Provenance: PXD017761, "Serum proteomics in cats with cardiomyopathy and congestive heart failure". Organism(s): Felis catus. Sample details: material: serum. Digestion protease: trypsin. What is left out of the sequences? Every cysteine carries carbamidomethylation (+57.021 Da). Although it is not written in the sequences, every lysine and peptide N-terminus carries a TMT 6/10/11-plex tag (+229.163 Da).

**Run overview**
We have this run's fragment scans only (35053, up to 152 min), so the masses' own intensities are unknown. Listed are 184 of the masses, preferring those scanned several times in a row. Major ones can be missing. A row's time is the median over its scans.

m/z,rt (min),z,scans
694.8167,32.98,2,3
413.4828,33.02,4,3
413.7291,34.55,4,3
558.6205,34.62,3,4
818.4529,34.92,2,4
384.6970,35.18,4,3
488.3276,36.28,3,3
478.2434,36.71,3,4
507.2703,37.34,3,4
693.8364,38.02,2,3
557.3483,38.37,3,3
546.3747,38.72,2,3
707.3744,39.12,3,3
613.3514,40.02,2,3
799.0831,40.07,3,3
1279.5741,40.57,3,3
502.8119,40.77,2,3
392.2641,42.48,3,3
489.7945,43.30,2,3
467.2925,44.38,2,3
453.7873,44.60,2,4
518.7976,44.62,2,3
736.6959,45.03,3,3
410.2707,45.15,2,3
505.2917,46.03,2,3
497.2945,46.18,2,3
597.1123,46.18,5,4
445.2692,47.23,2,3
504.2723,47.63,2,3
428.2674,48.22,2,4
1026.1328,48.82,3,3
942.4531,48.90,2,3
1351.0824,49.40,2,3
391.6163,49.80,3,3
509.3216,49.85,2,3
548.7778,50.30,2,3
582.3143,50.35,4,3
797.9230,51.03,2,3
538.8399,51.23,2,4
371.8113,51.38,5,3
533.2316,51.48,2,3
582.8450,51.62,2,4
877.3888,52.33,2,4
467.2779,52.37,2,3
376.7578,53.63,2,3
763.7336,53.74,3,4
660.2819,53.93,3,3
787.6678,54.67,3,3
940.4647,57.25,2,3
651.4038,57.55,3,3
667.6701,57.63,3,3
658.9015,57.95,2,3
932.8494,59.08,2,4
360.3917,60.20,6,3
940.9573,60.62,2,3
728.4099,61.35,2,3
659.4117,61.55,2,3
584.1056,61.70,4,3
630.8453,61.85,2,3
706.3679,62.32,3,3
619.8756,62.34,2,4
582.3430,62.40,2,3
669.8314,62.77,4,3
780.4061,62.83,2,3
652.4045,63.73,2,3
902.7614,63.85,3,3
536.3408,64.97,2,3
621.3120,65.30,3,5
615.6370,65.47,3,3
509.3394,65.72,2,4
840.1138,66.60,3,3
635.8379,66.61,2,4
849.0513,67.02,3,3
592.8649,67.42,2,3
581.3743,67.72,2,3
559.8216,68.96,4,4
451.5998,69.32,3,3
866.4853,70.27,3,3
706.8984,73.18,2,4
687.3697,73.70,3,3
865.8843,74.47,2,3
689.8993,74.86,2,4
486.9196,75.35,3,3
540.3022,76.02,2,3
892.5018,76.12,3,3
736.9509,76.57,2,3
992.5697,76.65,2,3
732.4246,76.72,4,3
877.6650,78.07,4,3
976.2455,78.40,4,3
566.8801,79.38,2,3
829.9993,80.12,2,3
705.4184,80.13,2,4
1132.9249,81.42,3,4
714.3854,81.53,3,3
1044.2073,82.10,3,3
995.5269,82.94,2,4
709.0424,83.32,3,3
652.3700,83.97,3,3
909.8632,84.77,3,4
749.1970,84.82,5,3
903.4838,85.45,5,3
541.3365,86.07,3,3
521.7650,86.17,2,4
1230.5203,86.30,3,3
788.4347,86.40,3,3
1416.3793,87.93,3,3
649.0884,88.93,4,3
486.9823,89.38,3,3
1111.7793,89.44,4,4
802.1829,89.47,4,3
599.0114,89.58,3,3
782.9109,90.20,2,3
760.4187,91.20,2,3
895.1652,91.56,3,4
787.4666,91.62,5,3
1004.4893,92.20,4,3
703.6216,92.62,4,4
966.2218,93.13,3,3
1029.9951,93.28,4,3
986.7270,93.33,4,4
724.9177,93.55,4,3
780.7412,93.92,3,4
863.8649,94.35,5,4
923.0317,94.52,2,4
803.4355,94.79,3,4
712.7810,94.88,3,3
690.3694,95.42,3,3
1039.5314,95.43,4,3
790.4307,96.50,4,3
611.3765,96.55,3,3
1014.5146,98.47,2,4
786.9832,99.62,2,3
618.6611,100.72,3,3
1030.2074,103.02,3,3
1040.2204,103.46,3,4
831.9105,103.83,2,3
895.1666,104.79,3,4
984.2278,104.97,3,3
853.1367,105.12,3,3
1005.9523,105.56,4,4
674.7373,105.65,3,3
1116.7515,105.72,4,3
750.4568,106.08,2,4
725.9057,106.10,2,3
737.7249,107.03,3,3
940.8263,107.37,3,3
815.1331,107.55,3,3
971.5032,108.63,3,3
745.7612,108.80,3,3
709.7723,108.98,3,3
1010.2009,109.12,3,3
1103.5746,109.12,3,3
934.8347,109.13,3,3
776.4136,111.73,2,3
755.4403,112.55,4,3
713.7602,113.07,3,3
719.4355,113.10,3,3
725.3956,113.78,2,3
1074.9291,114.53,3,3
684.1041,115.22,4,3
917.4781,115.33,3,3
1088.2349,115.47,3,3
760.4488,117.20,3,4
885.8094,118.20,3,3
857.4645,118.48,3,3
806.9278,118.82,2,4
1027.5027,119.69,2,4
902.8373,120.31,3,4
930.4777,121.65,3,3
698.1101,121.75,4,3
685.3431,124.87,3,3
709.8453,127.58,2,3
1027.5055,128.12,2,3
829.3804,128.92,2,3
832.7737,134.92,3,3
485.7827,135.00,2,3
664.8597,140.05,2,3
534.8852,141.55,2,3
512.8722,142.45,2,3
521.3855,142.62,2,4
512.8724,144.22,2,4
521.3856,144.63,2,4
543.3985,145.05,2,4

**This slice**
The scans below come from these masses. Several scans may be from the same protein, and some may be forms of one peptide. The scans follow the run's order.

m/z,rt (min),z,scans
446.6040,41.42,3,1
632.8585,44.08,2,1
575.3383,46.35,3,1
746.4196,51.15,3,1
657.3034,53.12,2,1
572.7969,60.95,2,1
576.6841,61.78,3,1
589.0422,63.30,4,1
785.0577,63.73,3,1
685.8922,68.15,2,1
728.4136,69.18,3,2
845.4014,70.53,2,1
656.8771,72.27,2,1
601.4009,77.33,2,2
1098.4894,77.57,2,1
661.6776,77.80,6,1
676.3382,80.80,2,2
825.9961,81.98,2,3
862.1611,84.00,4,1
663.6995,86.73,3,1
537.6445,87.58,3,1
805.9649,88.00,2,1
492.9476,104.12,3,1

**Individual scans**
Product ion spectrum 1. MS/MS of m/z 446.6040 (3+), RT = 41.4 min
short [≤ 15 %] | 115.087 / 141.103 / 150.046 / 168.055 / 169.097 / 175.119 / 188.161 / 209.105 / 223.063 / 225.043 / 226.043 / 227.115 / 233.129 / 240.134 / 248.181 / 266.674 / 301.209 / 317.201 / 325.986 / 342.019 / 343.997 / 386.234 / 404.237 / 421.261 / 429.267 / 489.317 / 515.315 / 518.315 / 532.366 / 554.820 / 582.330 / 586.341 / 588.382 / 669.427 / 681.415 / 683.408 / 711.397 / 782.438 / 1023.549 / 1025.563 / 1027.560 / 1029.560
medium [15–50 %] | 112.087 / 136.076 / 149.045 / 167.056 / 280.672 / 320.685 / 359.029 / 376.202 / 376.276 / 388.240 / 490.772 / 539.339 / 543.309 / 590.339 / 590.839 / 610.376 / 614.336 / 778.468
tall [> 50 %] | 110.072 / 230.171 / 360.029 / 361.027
Hits:
1. SSRPAAYK | very high
From: Plasminogen (PLG, A0ABI7ZLQ3)
Fragment annotation:
* 112.087 = imm(R-NH3)
* 136.076 = imm(Y)
* 230.171 = tag ion
* 240.134 = internal PAA
* 280.672 = b3^2+
* 317.201 = b1
* 320.685 = b4-NH3^2+
* 376.276 = y1
* 404.237 = b2
* 539.339 = y2
* 543.309 = b3-NH3
* 610.376 = y3
* 681.415 = y4
* 711.397 = b5-NH3
* 778.468 = y5
* 782.438 = b6-NH3

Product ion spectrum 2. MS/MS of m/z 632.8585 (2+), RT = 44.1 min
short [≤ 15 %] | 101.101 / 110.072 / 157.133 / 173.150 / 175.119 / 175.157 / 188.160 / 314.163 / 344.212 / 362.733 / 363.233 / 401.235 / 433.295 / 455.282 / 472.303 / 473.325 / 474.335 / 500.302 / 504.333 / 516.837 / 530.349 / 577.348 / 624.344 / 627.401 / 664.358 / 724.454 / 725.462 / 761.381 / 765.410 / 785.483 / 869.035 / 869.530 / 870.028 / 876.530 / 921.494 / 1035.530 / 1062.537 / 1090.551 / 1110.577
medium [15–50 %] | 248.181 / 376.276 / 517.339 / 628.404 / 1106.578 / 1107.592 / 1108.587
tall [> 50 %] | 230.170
Hits:
1. NGVTCQK | very high
From: Plasminogen (PLG, A0ABI7ZLQ3)
Fragment annotation:
* 230.170 = tag ion
* 344.212 = b1
* 376.276 = y1
* 401.235 = b2
* 472.303 = a3
* 500.302 = b3
* 504.333 = y2
* 624.344 = parent-NH3^2+
* 664.358 = y3
* 761.381 = b5
* 765.410 = y4
* 921.494 = y6

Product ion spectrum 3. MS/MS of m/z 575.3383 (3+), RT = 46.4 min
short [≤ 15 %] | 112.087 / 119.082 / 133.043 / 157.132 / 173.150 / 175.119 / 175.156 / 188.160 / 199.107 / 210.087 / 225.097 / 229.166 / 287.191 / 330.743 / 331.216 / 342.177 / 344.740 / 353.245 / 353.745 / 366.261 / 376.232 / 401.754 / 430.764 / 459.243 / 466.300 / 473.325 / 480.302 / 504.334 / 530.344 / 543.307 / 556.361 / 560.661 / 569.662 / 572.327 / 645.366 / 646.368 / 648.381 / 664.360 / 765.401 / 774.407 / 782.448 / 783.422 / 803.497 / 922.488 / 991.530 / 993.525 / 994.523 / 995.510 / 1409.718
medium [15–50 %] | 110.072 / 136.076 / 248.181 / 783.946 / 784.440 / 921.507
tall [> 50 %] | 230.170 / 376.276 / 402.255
Against scan 2, the neutral mass is about 459.29 Da heavier. The peaks in common include that scan's y1, y2, y3, y4 and y6. Shifted by that mass: that scan's b1 to 803.497 (b3 here).
Hits:
1. TKN[Deamidated]GVTCQK | very high
From: Plasminogen (PLG, A0ABI7ZLQ3)
Fragment annotation:
* 133.043 = imm(C(cam))
* 230.170 = tag ion
* 331.216 = b1
* 344.740 = b2^2+
* 376.276 = y1
* 402.255 = b3^2+
* 430.764 = b4^2+
* 480.302 = b5^2+
* 504.334 = y2
* 569.662 = parent-NH3^3+
* 664.360 = y3
* 765.401 = y4
* 803.497 = b3
* 921.507 = y6

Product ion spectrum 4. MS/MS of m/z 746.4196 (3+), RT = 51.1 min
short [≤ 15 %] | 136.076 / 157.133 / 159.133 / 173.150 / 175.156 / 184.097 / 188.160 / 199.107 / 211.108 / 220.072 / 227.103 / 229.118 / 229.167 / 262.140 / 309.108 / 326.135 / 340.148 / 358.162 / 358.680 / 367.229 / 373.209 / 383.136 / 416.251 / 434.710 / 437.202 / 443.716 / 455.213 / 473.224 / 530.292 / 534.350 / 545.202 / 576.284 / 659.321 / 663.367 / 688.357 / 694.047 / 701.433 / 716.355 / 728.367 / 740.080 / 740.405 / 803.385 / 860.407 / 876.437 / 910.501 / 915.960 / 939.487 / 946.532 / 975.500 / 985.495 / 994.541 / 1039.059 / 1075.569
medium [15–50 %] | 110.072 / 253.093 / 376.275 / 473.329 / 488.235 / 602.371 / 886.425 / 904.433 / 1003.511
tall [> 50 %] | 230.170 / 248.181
Hits:
1. EGKSSELTEDVEPK picked at isotope +2 | moderate
From: Trans-golgi network protein 2 (EPS15L1, A0ABI7W0I8), if the peptide is right
Fragment annotation:
* 230.170 = tag ion
* 376.275 = y1
* 473.329 = y2
* 530.292 = b6-NH3^2+
* 602.371 = y3
* 688.357 = y10^2+
* 701.433 = y4
* 740.080 = parent-NH3^3+
* 910.501 = y12^2+

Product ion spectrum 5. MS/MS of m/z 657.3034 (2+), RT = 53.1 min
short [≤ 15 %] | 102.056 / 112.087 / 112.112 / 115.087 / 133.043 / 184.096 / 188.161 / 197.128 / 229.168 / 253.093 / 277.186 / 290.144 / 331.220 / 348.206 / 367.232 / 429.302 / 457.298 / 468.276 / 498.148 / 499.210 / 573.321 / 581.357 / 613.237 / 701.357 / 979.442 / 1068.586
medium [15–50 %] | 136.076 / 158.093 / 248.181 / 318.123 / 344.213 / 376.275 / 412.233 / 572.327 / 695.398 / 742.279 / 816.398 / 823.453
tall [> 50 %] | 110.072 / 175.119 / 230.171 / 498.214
Hits:
1. NLDEN[Deamidated]YCR | very high
From: Plasminogen (PLG, A0ABI7ZLQ3)
Fragment annotation:
* 102.056 = imm(E)
* 112.087 = imm(R-NH3)
* 133.043 = imm(C(cam))
* 136.076 = imm(Y)
* 158.093 = y1-NH3
* 175.119 = y1
* 230.171 = tag ion
* 318.123 = y2-NH3
* 344.213 = b1
* 429.302 = a2
* 457.298 = b2
* 498.214 = y3
* 572.327 = b3
* 613.237 = y4
* 701.357 = b4
* 742.279 = y5
* 816.398 = b5
* 979.442 = b6

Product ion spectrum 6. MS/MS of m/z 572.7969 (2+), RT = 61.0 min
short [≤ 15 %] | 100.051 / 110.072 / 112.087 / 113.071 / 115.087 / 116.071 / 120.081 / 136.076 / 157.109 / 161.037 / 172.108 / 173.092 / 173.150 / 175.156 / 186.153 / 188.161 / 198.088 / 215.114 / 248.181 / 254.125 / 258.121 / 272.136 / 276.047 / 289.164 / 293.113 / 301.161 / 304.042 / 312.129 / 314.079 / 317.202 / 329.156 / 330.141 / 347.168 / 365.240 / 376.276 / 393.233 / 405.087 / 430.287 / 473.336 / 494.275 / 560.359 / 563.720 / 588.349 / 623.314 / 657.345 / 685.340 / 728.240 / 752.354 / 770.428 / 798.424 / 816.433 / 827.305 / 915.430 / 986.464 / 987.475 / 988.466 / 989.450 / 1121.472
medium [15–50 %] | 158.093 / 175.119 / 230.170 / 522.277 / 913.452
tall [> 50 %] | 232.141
Hits:
1. YEYLN[Deamidated]GR | very high
From: Plasminogen (PLG, A0ABI7ZLQ3)
Fragment annotation:
* 112.087 = imm(R-NH3)
* 136.076 = imm(Y)
* 157.109 = y1-H2O
* 158.093 = y1-NH3
* 175.119 = y1
* 215.114 = y2-NH3
* 230.170 = tag ion
* 232.141 = y2
* 293.113 = internal EY
* 329.156 = y3-H2O
* 330.141 = y3-NH3
* 347.168 = y3
* 365.240 = a1
* 393.233 = b1
* 522.277 = b2
* 623.314 = y5
* 657.345 = a3
* 685.340 = b3
* 752.354 = y6
* 770.428 = a4
* 798.424 = b4
* 913.452 = b5

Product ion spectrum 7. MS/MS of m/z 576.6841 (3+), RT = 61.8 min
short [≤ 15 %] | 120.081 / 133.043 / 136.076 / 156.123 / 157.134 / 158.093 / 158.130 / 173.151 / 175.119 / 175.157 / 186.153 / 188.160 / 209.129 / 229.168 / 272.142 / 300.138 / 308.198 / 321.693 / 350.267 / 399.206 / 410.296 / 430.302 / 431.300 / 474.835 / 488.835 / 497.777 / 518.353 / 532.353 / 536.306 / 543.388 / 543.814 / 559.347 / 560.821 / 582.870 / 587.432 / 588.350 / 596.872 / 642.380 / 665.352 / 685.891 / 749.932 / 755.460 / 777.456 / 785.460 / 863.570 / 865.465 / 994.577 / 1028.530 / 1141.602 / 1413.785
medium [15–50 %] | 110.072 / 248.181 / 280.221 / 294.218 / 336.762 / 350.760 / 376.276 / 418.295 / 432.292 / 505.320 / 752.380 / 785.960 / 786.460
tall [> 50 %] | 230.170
Hits:
1. KIYLSECK | very high
From: Plasminogen (PLG, A0ABI7ZLQ3)
Fragment annotation:
* 133.043 = imm(C(cam))
* 136.076 = imm(Y)
* 230.170 = tag ion
* 294.218 = b1^2+
* 350.760 = b2^2+
* 376.276 = y1
* 432.292 = b3^2+
* 488.835 = b4^2+
* 532.353 = b5^2+
* 536.306 = y2
* 587.432 = b1
* 596.872 = b6^2+
* 665.352 = y3
* 752.380 = y4
* 863.570 = b3
* 865.465 = y5
* 1028.530 = y6
* 1141.602 = y7

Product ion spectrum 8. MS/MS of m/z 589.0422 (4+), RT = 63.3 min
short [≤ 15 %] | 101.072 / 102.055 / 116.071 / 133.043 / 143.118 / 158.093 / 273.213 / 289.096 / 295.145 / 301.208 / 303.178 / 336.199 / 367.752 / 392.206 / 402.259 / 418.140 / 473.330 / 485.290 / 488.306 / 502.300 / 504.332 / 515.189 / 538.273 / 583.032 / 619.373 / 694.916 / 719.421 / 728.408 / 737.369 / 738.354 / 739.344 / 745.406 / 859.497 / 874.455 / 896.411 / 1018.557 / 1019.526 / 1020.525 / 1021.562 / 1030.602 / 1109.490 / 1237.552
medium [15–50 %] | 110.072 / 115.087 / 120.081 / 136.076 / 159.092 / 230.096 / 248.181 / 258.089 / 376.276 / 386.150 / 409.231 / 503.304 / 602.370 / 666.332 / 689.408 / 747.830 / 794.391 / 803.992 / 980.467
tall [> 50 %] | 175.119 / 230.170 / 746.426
Hits:
1. ATTVSGIPCQEWGAQEPHR | high
From: Plasminogen (PLG, A0ABI7ZLQ3)
Fragment annotation:
* 101.072 = imm(Q)
* 102.055 = imm(E)
* 110.072 = imm(H)
* 133.043 = imm(C(cam))
* 158.093 = y1-NH3
* 159.092 = imm(W)
* 175.119 = y1
* 230.096 = internal PC-CO
* 230.170 = tag ion
* 258.089 = internal PC
* 273.213 = a1
* 289.096 = internal CQ
* 301.208 = b1
* 386.150 = internal PCQ
* 392.206 = y3-NH3
* 402.259 = b2
* 409.231 = y3
* 418.140 = internal CQE
* 485.290 = b3-H2O
* 503.304 = b3
* 515.189 = internal PCQE
* 538.273 = y4
* 602.370 = b4
* 666.332 = y5
* 689.408 = b5
* 728.408 = b6-H2O
* 737.369 = y6
* 746.426 = b6
* 747.830 = y12^2+
* 794.391 = y7
* 980.467 = y8

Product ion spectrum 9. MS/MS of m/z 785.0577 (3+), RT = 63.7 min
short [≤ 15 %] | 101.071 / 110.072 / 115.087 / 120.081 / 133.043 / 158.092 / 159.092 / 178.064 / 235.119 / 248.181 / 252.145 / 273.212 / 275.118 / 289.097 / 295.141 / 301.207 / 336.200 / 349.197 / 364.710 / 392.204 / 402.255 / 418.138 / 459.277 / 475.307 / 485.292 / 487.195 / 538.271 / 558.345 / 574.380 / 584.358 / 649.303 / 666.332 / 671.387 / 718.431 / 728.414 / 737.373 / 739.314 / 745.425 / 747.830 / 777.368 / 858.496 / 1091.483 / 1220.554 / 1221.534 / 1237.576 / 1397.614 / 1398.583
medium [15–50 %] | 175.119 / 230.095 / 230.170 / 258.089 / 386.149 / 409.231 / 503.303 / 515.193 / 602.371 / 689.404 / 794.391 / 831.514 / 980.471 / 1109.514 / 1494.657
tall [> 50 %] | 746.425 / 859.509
Same neutral mass as scan 8, in a different charge state and at about the same time. The peaks in common include that scan's y1, y3, y4, y5, y6, y7, y8 and y12^2+.
Hits:
1. ATTVSGIPCQEWGAQEPHR | very high
From: Plasminogen (PLG, A0ABI7ZLQ3)
Fragment annotation:
* 101.071 = imm(Q)
* 110.072 = imm(H)
* 133.043 = imm(C(cam))
* 158.092 = y1-NH3
* 159.092 = imm(W)
* 175.119 = y1
* 230.095 = internal PC-CO
* 230.170 = tag ion
* 235.119 = internal PH
* 258.089 = internal PC
* 273.212 = a1
* 289.097 = internal CQ
* 301.207 = b1
* 386.149 = internal PCQ
* 392.204 = y3-NH3
* 402.255 = b2
* 409.231 = y3
* 418.138 = internal CQE
* 475.307 = a3
* 485.292 = b3-H2O
* 503.303 = b3
* 515.193 = internal PCQE
* 538.271 = y4
* 574.380 = a4
* 584.358 = b4-H2O
* 602.371 = b4
* 649.303 = y5-NH3
* 666.332 = y5
* 671.387 = b5-H2O
* 689.404 = b5
* 718.431 = a6
* 728.414 = b6-H2O
* 737.373 = y6
* 739.314 = y12-NH3^2+
* 746.425 = b6
* 747.830 = y12^2+
* 777.368 = y7-NH3
* 794.391 = y7
* 831.514 = a7
* 859.509 = b7
* 980.471 = y8
* 1109.514 = y9
* 1220.554 = y10-NH3
* 1237.576 = y10
* 1397.614 = y11
* 1494.657 = y12

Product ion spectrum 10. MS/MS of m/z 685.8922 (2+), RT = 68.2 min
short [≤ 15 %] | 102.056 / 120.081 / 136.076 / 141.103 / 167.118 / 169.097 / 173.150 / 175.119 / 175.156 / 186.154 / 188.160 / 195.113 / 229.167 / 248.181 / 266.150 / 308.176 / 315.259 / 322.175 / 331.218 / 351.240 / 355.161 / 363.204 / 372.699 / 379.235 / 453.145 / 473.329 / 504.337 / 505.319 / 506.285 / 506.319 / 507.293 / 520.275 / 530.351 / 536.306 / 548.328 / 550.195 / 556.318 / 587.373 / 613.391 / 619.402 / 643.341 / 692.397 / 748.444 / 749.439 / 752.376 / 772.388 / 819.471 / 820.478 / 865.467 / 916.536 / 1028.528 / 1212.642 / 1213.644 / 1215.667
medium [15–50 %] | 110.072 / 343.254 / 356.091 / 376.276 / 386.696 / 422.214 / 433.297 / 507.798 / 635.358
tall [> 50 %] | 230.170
Against scan 7, this peptide measures about 357.26 Da lighter. Recurring here: scan 7's y1, y2, y4, y5 and y6. Shifted by that mass: scan 7's b3 to 506.319 (b2 here).
Hits:
1. IYLSECK | high
From: Plasminogen (PLG, A0ABI7ZLQ3)
Fragment annotation:
* 102.056 = imm(E)
* 136.076 = imm(Y)
* 230.170 = tag ion
* 315.259 = a1
* 343.254 = b1
* 376.276 = y1
* 506.319 = b2
* 536.306 = y2
* 619.402 = b3
* 752.376 = y4
* 865.467 = y5
* 1028.528 = y6

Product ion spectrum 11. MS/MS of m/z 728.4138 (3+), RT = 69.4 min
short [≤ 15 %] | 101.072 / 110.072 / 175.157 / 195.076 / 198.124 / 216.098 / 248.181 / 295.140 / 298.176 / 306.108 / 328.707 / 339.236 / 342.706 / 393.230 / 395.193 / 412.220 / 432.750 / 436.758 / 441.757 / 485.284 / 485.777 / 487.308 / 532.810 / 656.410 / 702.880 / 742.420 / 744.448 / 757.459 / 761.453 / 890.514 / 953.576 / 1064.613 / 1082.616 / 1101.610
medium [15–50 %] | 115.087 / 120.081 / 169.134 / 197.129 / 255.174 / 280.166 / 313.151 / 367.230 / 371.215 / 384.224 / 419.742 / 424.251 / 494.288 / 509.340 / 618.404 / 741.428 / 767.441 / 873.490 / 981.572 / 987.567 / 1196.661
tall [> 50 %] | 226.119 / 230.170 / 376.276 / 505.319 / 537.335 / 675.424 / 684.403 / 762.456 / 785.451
Hits:
1. HGIFTPVTNPQSGLEK | very high
From: Plasminogen (PLG, A0ABI7ZLQ3)
Fragment annotation:
* 101.072 = imm(Q)
* 110.072 = imm(H)
* 120.081 = imm(F)
* 169.134 = internal PV-CO
* 197.129 = internal PV
* 198.124 = internal PQ-CO
* 216.098 = internal TN
* 226.119 = internal PQ
* 230.170 = tag ion
* 280.166 = internal TPV-H2O
* 295.140 = internal TNP-H2O
* 298.176 = internal TPV
* 313.151 = internal TNP
* 339.236 = a1
* 342.706 = b4^2+
* 367.230 = b1
* 376.276 = y1
* 384.224 = b5-H2O^2+
* 393.230 = b5^2+
* 412.220 = internal PVTN
* 424.251 = b2
* 432.750 = b6-H2O^2+
* 436.758 = y6-H2O^2+
* 441.757 = b6^2+
* 485.284 = y7-H2O^2+
* 485.777 = y7-NH3^2+
* 487.308 = y2-H2O
* 494.288 = y7^2+
* 505.319 = y2
* 509.340 = a3
* 532.810 = b8-H2O^2+
* 537.335 = b3
* 618.404 = y3
* 656.410 = a4
* 675.424 = y4
* 684.403 = b4
* 702.880 = b11-NH3^2+
* 744.448 = y5-H2O
* 757.459 = a5
* 762.456 = y5
* 767.441 = b5-H2O
* 785.451 = b5
* 873.490 = y6-NH3
* 890.514 = y6
* 953.576 = a7
* 981.572 = b7
* 987.567 = y7
* 1064.613 = b8-H2O
* 1082.616 = b8
* 1101.610 = y8
* 1196.661 = b9

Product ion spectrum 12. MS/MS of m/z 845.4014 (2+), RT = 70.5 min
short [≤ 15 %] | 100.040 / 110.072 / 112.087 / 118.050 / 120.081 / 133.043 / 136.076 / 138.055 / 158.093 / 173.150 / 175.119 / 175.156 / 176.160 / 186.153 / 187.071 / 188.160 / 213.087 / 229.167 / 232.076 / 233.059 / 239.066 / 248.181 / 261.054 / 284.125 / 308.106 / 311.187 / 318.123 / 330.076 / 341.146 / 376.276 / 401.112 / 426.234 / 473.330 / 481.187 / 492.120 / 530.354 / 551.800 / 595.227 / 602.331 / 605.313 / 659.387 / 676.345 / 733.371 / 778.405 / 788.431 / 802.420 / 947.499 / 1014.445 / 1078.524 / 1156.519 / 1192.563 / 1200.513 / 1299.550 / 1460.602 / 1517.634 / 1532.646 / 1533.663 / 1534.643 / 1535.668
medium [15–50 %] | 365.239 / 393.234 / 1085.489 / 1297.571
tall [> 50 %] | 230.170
Hits:
1. YPDAGLTMNYCR | very high
From: Plasminogen (PLG, A0ABI7ZLQ3)
Fragment annotation:
* 112.087 = imm(R-NH3)
* 133.043 = imm(C(cam))
* 136.076 = imm(Y)
* 158.093 = y1-NH3
* 175.119 = y1
* 230.170 = tag ion
* 284.125 = internal PDA
* 318.123 = y2-NH3
* 341.146 = internal PDAG
* 365.239 = a1
* 393.234 = b1
* 481.187 = y3-NH3
* 595.227 = y4-NH3
* 605.313 = b3
* 676.345 = b4
* 733.371 = b5
* 947.499 = b7
* 1014.445 = y8
* 1078.524 = b8
* 1085.489 = y9
* 1200.513 = y10
* 1297.571 = y11

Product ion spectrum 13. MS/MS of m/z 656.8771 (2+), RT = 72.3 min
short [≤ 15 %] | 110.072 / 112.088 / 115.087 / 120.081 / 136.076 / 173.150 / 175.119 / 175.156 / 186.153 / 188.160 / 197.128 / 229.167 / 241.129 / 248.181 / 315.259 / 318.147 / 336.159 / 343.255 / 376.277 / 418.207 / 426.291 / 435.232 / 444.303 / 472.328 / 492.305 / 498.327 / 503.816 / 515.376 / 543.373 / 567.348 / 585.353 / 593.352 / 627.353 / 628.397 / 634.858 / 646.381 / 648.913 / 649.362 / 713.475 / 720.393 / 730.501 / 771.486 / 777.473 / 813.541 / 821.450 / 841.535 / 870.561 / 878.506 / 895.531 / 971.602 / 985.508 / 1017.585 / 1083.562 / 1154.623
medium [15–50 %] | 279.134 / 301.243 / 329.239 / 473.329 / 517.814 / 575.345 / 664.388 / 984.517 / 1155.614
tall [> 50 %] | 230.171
Hits:
1. VYTALTRPY | very high
From: Pentraxin family member (CRP, A0ABI7XJI2)
Fragment annotation:
* 112.088 = imm(R-NH3)
* 136.076 = imm(Y)
* 230.171 = tag ion
* 279.134 = y2
* 301.243 = a1
* 318.147 = internal YTA-H2O
* 329.239 = b1
* 336.159 = internal YTA
* 418.207 = y3-NH3
* 435.232 = y3
* 492.305 = b2
* 517.814 = b7^2+
* 575.345 = b3-H2O
* 593.352 = b3
* 646.381 = b4-H2O
* 649.362 = y5
* 664.388 = b4
* 777.473 = b5
* 821.450 = y7
* 984.517 = y8
* 1017.585 = b7-NH3

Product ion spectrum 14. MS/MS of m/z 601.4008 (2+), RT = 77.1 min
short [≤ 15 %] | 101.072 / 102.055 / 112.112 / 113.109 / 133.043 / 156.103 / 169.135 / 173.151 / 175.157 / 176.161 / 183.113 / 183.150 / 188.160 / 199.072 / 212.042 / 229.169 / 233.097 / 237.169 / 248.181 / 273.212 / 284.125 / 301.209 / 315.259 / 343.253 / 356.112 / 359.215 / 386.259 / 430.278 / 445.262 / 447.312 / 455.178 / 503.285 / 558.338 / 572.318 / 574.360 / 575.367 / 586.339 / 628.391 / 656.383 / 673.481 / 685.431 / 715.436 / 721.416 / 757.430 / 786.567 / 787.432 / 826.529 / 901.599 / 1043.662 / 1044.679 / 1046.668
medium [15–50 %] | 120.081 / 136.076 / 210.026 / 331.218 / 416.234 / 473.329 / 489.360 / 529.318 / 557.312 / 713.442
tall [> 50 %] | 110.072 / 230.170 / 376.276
Hits:
1. ADIALLK | high
From: Plasminogen (PLG, A0ABI7ZLQ3)
Fragment annotation:
* 230.170 = tag ion
* 273.212 = a1
* 301.209 = b1
* 376.276 = y1
* 416.234 = b2
* 489.360 = y2
* 529.318 = b3
* 673.481 = y4
* 713.442 = b5
* 786.567 = y5
* 826.529 = b6
* 901.599 = y6

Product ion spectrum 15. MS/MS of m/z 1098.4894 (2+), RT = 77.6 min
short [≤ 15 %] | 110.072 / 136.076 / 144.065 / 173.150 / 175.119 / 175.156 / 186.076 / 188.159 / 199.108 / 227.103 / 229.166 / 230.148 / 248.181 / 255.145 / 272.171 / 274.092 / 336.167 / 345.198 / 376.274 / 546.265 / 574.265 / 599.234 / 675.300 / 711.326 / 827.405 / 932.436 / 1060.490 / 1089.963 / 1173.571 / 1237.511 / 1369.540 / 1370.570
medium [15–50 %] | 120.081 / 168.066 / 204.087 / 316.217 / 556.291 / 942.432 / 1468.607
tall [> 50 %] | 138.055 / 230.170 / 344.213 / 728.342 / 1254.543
Hits:
1. NPDGDVN[Deamidated]GPWCYTMSPR | high
From: Plasminogen (PLG, A0ABI7ZLQ3)
Fragment annotation:
* 136.076 = imm(Y)
* 175.119 = y1
* 230.170 = tag ion
* 255.145 = y2-NH3
* 272.171 = y2
* 316.217 = a1
* 344.213 = b1
* 556.291 = b3
* 574.265 = y5-NH3
* 711.326 = b5-NH3
* 728.342 = b5
* 827.405 = b6
* 942.432 = b7
* 1089.963 = parent-NH3^2+
* 1237.511 = y10-NH3
* 1254.543 = y10
* 1369.540 = y11
* 1468.607 = y12

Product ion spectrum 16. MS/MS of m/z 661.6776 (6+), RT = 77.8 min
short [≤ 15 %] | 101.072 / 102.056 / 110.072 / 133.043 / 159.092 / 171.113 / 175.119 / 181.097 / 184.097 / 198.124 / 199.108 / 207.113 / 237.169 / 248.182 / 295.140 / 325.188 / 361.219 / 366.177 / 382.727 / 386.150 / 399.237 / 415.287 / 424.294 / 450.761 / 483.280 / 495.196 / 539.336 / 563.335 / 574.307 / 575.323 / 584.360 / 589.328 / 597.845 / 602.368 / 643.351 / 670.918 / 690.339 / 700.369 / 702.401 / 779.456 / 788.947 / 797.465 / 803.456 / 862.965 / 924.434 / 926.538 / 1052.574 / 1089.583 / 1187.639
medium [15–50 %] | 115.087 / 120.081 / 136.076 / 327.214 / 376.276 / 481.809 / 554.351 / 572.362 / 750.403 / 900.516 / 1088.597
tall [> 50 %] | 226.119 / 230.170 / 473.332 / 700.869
Hits:
1. KLFDYCDVPQCASASFDCGKPQVEPK picked at isotope +2 | high
From: Plasminogen (PLG, A0ABI7ZLQ3)
Fragment annotation:
* 101.072 = imm(Q)
* 102.056 = imm(E)
* 120.081 = imm(F)
* 133.043 = imm(C(cam))
* 136.076 = imm(Y)
* 198.124 = internal PQ-CO
* 226.119 = internal PQ
* 230.170 = tag ion
* 237.169 = y2^2+
* 325.188 = internal VPQ
* 376.276 = y1
* 386.150 = internal PQC
* 415.287 = b3-H2O^2+
* 424.294 = b3^2+
* 473.332 = y2
* 481.809 = b4^2+
* 563.335 = b5^2+
* 584.360 = y3-H2O
* 602.368 = y3
* 643.351 = b6^2+
* 670.918 = y8^2+
* 700.869 = b7^2+
* 750.403 = b8^2+
* 862.965 = b10^2+
* 926.538 = y6

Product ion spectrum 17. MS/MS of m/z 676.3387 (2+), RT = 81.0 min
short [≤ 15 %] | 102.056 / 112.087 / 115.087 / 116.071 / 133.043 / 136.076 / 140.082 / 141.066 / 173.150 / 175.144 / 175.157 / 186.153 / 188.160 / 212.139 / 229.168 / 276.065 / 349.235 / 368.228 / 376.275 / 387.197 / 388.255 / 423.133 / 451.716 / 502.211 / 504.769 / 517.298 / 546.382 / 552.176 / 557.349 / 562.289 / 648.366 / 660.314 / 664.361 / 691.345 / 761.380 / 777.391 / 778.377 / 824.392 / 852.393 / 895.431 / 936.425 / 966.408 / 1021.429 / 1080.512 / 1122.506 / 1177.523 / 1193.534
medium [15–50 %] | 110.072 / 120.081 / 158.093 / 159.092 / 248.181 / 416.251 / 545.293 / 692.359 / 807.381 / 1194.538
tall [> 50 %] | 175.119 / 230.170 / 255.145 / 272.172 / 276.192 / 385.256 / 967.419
Hits:
1. WEFCDIPR | very high
From: Plasminogen (PLG, A0ABI7ZLQ3)
Fragment annotation:
* 102.056 = imm(E)
* 112.087 = imm(R-NH3)
* 120.081 = imm(F)
* 133.043 = imm(C(cam))
* 158.093 = y1-NH3
* 159.092 = imm(W)
* 175.119 = y1
* 230.170 = tag ion
* 255.145 = y2-NH3
* 272.172 = y2
* 276.065 = internal CD
* 368.228 = y3-NH3
* 385.256 = y3
* 388.255 = a1
* 416.251 = b1
* 423.133 = internal FCD
* 517.298 = a2
* 545.293 = b2
* 552.176 = internal EFCD
* 660.314 = y5
* 664.361 = a3
* 692.359 = b3
* 807.381 = y6
* 824.392 = a4
* 852.393 = b4
* 936.425 = y7
* 967.419 = b5
* 1080.512 = b6

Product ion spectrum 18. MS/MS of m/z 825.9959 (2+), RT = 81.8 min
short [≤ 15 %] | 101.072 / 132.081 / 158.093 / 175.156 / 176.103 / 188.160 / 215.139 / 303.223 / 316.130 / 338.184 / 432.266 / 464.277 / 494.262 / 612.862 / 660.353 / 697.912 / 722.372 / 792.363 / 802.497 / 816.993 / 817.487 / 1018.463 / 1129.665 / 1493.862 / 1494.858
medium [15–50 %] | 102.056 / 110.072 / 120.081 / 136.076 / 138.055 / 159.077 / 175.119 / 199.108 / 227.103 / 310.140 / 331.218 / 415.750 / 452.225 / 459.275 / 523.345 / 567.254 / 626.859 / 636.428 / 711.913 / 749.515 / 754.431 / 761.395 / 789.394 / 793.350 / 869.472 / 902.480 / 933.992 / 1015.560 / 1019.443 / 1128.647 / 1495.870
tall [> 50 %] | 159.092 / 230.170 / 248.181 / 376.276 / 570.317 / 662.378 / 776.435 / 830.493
Hits:
1. TQSNEILLFK | very high
From: Pentraxin family member (CRP, A0ABI7XJI2)
Fragment annotation:
* 101.072 = imm(Q)
* 102.056 = imm(E)
* 120.081 = imm(F)
* 230.170 = tag ion
* 303.223 = a1
* 331.218 = b1
* 376.276 = y1
* 459.275 = b2
* 523.345 = y2
* 636.428 = y3
* 660.353 = b4
* 749.515 = y4
* 761.395 = a5
* 789.394 = b5
* 816.993 = parent-H2O^2+
* 817.487 = parent-NH3^2+
* 902.480 = b6
* 1015.560 = b7
* 1128.647 = b8

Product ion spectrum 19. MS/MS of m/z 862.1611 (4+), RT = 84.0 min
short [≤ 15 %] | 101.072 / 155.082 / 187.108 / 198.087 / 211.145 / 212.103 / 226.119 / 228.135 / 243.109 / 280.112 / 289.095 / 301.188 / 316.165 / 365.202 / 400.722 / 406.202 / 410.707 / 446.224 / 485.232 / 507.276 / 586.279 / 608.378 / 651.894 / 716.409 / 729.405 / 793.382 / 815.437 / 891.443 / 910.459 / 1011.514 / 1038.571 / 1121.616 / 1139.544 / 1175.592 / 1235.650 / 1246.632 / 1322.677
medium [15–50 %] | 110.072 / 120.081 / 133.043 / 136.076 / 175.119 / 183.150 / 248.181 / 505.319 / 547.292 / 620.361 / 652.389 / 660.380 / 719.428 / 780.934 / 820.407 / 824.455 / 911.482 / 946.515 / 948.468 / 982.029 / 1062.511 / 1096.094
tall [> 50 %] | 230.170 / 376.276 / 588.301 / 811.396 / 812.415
Hits:
1. STELCAGNLAGGTDSCQGDSGGPLVCFEK | very high
From: Plasminogen (PLG, A0ABI7ZLQ3)
Fragment annotation:
* 101.072 = imm(Q)
* 120.081 = imm(F)
* 133.043 = imm(C(cam))
* 212.103 = internal GGP
* 230.170 = tag ion
* 243.109 = internal AGN
* 289.095 = internal CAG
* 376.276 = y1
* 505.319 = y2
* 547.292 = b3
* 652.389 = y3
* 660.380 = b4
* 812.415 = y4
* 820.407 = b5
* 891.443 = b6
* 911.482 = y5
* 948.468 = b7
* 1062.511 = b8
* 1121.616 = y7
* 1175.592 = b9
* 1235.650 = y9
* 1246.632 = b10
* 1322.677 = y10

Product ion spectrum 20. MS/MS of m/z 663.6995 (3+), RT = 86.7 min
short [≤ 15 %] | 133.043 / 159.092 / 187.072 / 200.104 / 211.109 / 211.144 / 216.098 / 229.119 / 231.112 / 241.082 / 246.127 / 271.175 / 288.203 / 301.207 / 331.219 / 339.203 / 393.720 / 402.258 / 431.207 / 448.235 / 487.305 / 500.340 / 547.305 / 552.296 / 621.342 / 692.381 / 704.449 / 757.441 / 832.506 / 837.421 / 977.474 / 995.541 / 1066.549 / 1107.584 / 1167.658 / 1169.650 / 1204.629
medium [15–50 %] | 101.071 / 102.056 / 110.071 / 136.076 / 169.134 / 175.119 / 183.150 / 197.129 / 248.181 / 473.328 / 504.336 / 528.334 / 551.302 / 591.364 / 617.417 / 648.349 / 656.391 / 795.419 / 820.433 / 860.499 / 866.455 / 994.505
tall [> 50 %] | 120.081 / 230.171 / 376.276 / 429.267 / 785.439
Hits:
1. AQVQEPLQAFTVCLR | very high
From: Pentraxin family member (CRP, A0ABI7XJI2)
Fragment annotation:
* 101.071 = imm(Q)
* 102.056 = imm(E)
* 120.081 = imm(F)
* 133.043 = imm(C(cam))
* 175.119 = y1
* 183.150 = internal PL-CO
* 200.104 = internal QA
* 211.144 = internal PL
* 230.171 = tag ion
* 271.175 = y2-NH3
* 288.203 = y2
* 301.207 = b1
* 339.203 = internal PLQ
* 429.267 = b2
* 431.207 = y3-NH3
* 448.235 = y3
* 500.340 = a3
* 528.334 = b3
* 547.305 = y4
* 648.349 = y5
* 656.391 = b4
* 757.441 = a5
* 785.439 = b5
* 795.419 = y6
* 866.455 = y7
* 994.505 = y8
* 1107.584 = y9

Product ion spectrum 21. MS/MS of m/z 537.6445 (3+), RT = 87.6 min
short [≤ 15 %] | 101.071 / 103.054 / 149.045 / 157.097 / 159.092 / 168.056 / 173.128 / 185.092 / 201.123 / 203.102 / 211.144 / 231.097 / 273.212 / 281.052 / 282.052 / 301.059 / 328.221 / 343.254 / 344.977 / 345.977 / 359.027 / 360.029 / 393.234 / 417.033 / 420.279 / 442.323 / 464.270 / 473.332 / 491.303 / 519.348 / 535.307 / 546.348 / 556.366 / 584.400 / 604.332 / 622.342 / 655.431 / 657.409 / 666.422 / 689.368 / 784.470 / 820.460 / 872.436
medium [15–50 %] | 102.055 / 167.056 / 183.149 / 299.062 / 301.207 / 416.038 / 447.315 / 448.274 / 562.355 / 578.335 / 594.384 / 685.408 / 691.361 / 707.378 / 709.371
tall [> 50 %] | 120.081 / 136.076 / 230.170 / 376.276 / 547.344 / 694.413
Hits:
1. AFVFPIESDK | very high
From: Pentraxin family member (CRP, A0ABI7XJI2)
Fragment annotation:
* 102.055 = imm(E)
* 120.081 = imm(F)
* 183.149 = internal PI-CO
* 211.144 = internal PI
* 230.170 = tag ion
* 273.212 = a1
* 301.207 = b1
* 376.276 = y1
* 420.279 = a2
* 448.274 = b2
* 491.303 = y2
* 519.348 = a3
* 547.344 = b3
* 578.335 = y3
* 666.422 = a4
* 689.368 = y4-H2O
* 694.413 = b4
* 707.378 = y4
* 820.460 = y5

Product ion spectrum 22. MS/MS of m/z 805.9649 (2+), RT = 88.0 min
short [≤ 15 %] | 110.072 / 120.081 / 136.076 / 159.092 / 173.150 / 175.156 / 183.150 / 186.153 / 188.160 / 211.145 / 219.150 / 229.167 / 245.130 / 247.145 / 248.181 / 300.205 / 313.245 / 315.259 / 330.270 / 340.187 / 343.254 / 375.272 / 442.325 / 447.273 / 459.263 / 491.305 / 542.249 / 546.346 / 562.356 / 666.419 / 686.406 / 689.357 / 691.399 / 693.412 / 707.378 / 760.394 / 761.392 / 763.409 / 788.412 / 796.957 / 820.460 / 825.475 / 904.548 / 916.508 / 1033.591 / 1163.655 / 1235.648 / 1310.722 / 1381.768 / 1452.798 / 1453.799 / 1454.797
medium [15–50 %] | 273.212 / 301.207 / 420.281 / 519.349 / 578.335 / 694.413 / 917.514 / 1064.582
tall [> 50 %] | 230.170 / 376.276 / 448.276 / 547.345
Same neutral mass as scan 21, at another charge and at about the same time. The peaks in common include scan 21's b2, b3, b4, y1, y2, y3, y4 and y5.
Hits:
1. AFVFPIESDK | very high
From: Pentraxin family member (CRP, A0ABI7XJI2)
Fragment annotation:
* 120.081 = imm(F)
* 183.150 = internal PI-CO
* 211.145 = internal PI
* 219.150 = internal FV-CO
* 230.170 = tag ion
* 245.130 = internal FP
* 247.145 = internal FV
* 273.212 = a1
* 301.207 = b1
* 340.187 = internal PIE
* 376.276 = y1
* 420.281 = a2
* 448.276 = b2
* 459.263 = y6^2+
* 491.305 = y2
* 519.349 = a3
* 542.249 = internal PIESD
* 547.345 = b3
* 578.335 = y3
* 666.419 = a4
* 694.413 = b4
* 707.378 = y4
* 796.957 = parent-H2O^2+
* 820.460 = y5
* 904.548 = b6
* 917.514 = y6
* 1033.591 = b7
* 1064.582 = y7
* 1163.655 = y8
* 1235.648 = b9
* 1310.722 = y9

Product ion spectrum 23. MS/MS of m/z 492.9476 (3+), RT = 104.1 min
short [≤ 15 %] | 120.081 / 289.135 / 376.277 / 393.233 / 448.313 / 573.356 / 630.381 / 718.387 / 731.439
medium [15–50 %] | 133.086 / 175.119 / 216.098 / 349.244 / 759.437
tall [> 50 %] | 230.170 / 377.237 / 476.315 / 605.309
Hits:
1. FVPWIEGIMR | very high
From: Plasminogen (PLG, A0ABI7ZLQ3)
Fragment annotation:
* 120.081 = imm(F)
* 175.119 = y1
* 230.170 = tag ion
* 289.135 = y2-NH3
* 349.244 = a1
* 377.237 = b1
* 448.313 = a2
* 476.315 = b2
* 573.356 = b3
* 605.309 = y5
* 718.387 = y6
* 731.439 = a4
* 759.437 = b4

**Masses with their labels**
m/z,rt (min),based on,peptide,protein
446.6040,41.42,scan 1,SSRPAAYK,PLG
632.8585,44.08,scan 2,NGVTCQK,PLG
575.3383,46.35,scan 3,TKN[Deamidated]GVTCQK,PLG
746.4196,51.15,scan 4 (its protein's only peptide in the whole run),EGKSSELTEDVEPK picked at isotope +2 (uncertain),"EPS15L1, if the peptide is right (rests on one peptide)"
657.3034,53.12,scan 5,NLDEN[Deamidated]YCR,PLG
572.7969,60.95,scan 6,YEYLN[Deamidated]GR,PLG
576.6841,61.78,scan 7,KIYLSECK,PLG
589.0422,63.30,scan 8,ATTVSGIPCQEWGAQEPHR,PLG
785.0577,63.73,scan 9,ATTVSGIPCQEWGAQEPHR,PLG
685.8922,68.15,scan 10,IYLSECK,PLG
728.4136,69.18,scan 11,HGIFTPVTNPQSGLEK,PLG
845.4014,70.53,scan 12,YPDAGLTMNYCR,PLG
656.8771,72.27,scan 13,VYTALTRPY,CRP
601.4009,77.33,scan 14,ADIALLK,PLG
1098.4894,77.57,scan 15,NPDGDVN[Deamidated]GPWCYTMSPR,PLG
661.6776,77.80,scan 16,KLFDYCDVPQCASASFDCGKPQVEPK picked at isotope +2,PLG
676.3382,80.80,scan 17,WEFCDIPR,PLG
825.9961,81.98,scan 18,TQSNEILLFK,CRP
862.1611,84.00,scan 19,STELCAGNLAGGTDSCQGDSGGPLVCFEK,PLG
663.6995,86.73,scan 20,AQVQEPLQAFTVCLR,CRP
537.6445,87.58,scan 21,AFVFPIESDK,CRP
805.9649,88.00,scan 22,AFVFPIESDK,CRP
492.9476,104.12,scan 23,FVPWIEGIMR,PLG

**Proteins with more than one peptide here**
- Scans 1, 2, 3, 5, 6, 7, 8, 9, 10, 11, 12, 14, 15, 16, 17, 19 and 23: 16 peptides of Plasminogen (PLG, A0ABI7ZLQ3). These scans cover residues 97-104, 118-126, 254-261, 318-325, 418-429, 496-530, 535-577, 629-636, 666-672, 734-740, 743-771 and 801-810 of its 812 residues.
- Scans 13, 18, 20, 21 and 22: 4 peptides of Pentraxin family member (CRP, A0ABI7XJI2). These scans cover residues 27-36, 43-66 and 75-84 of its 223 residues.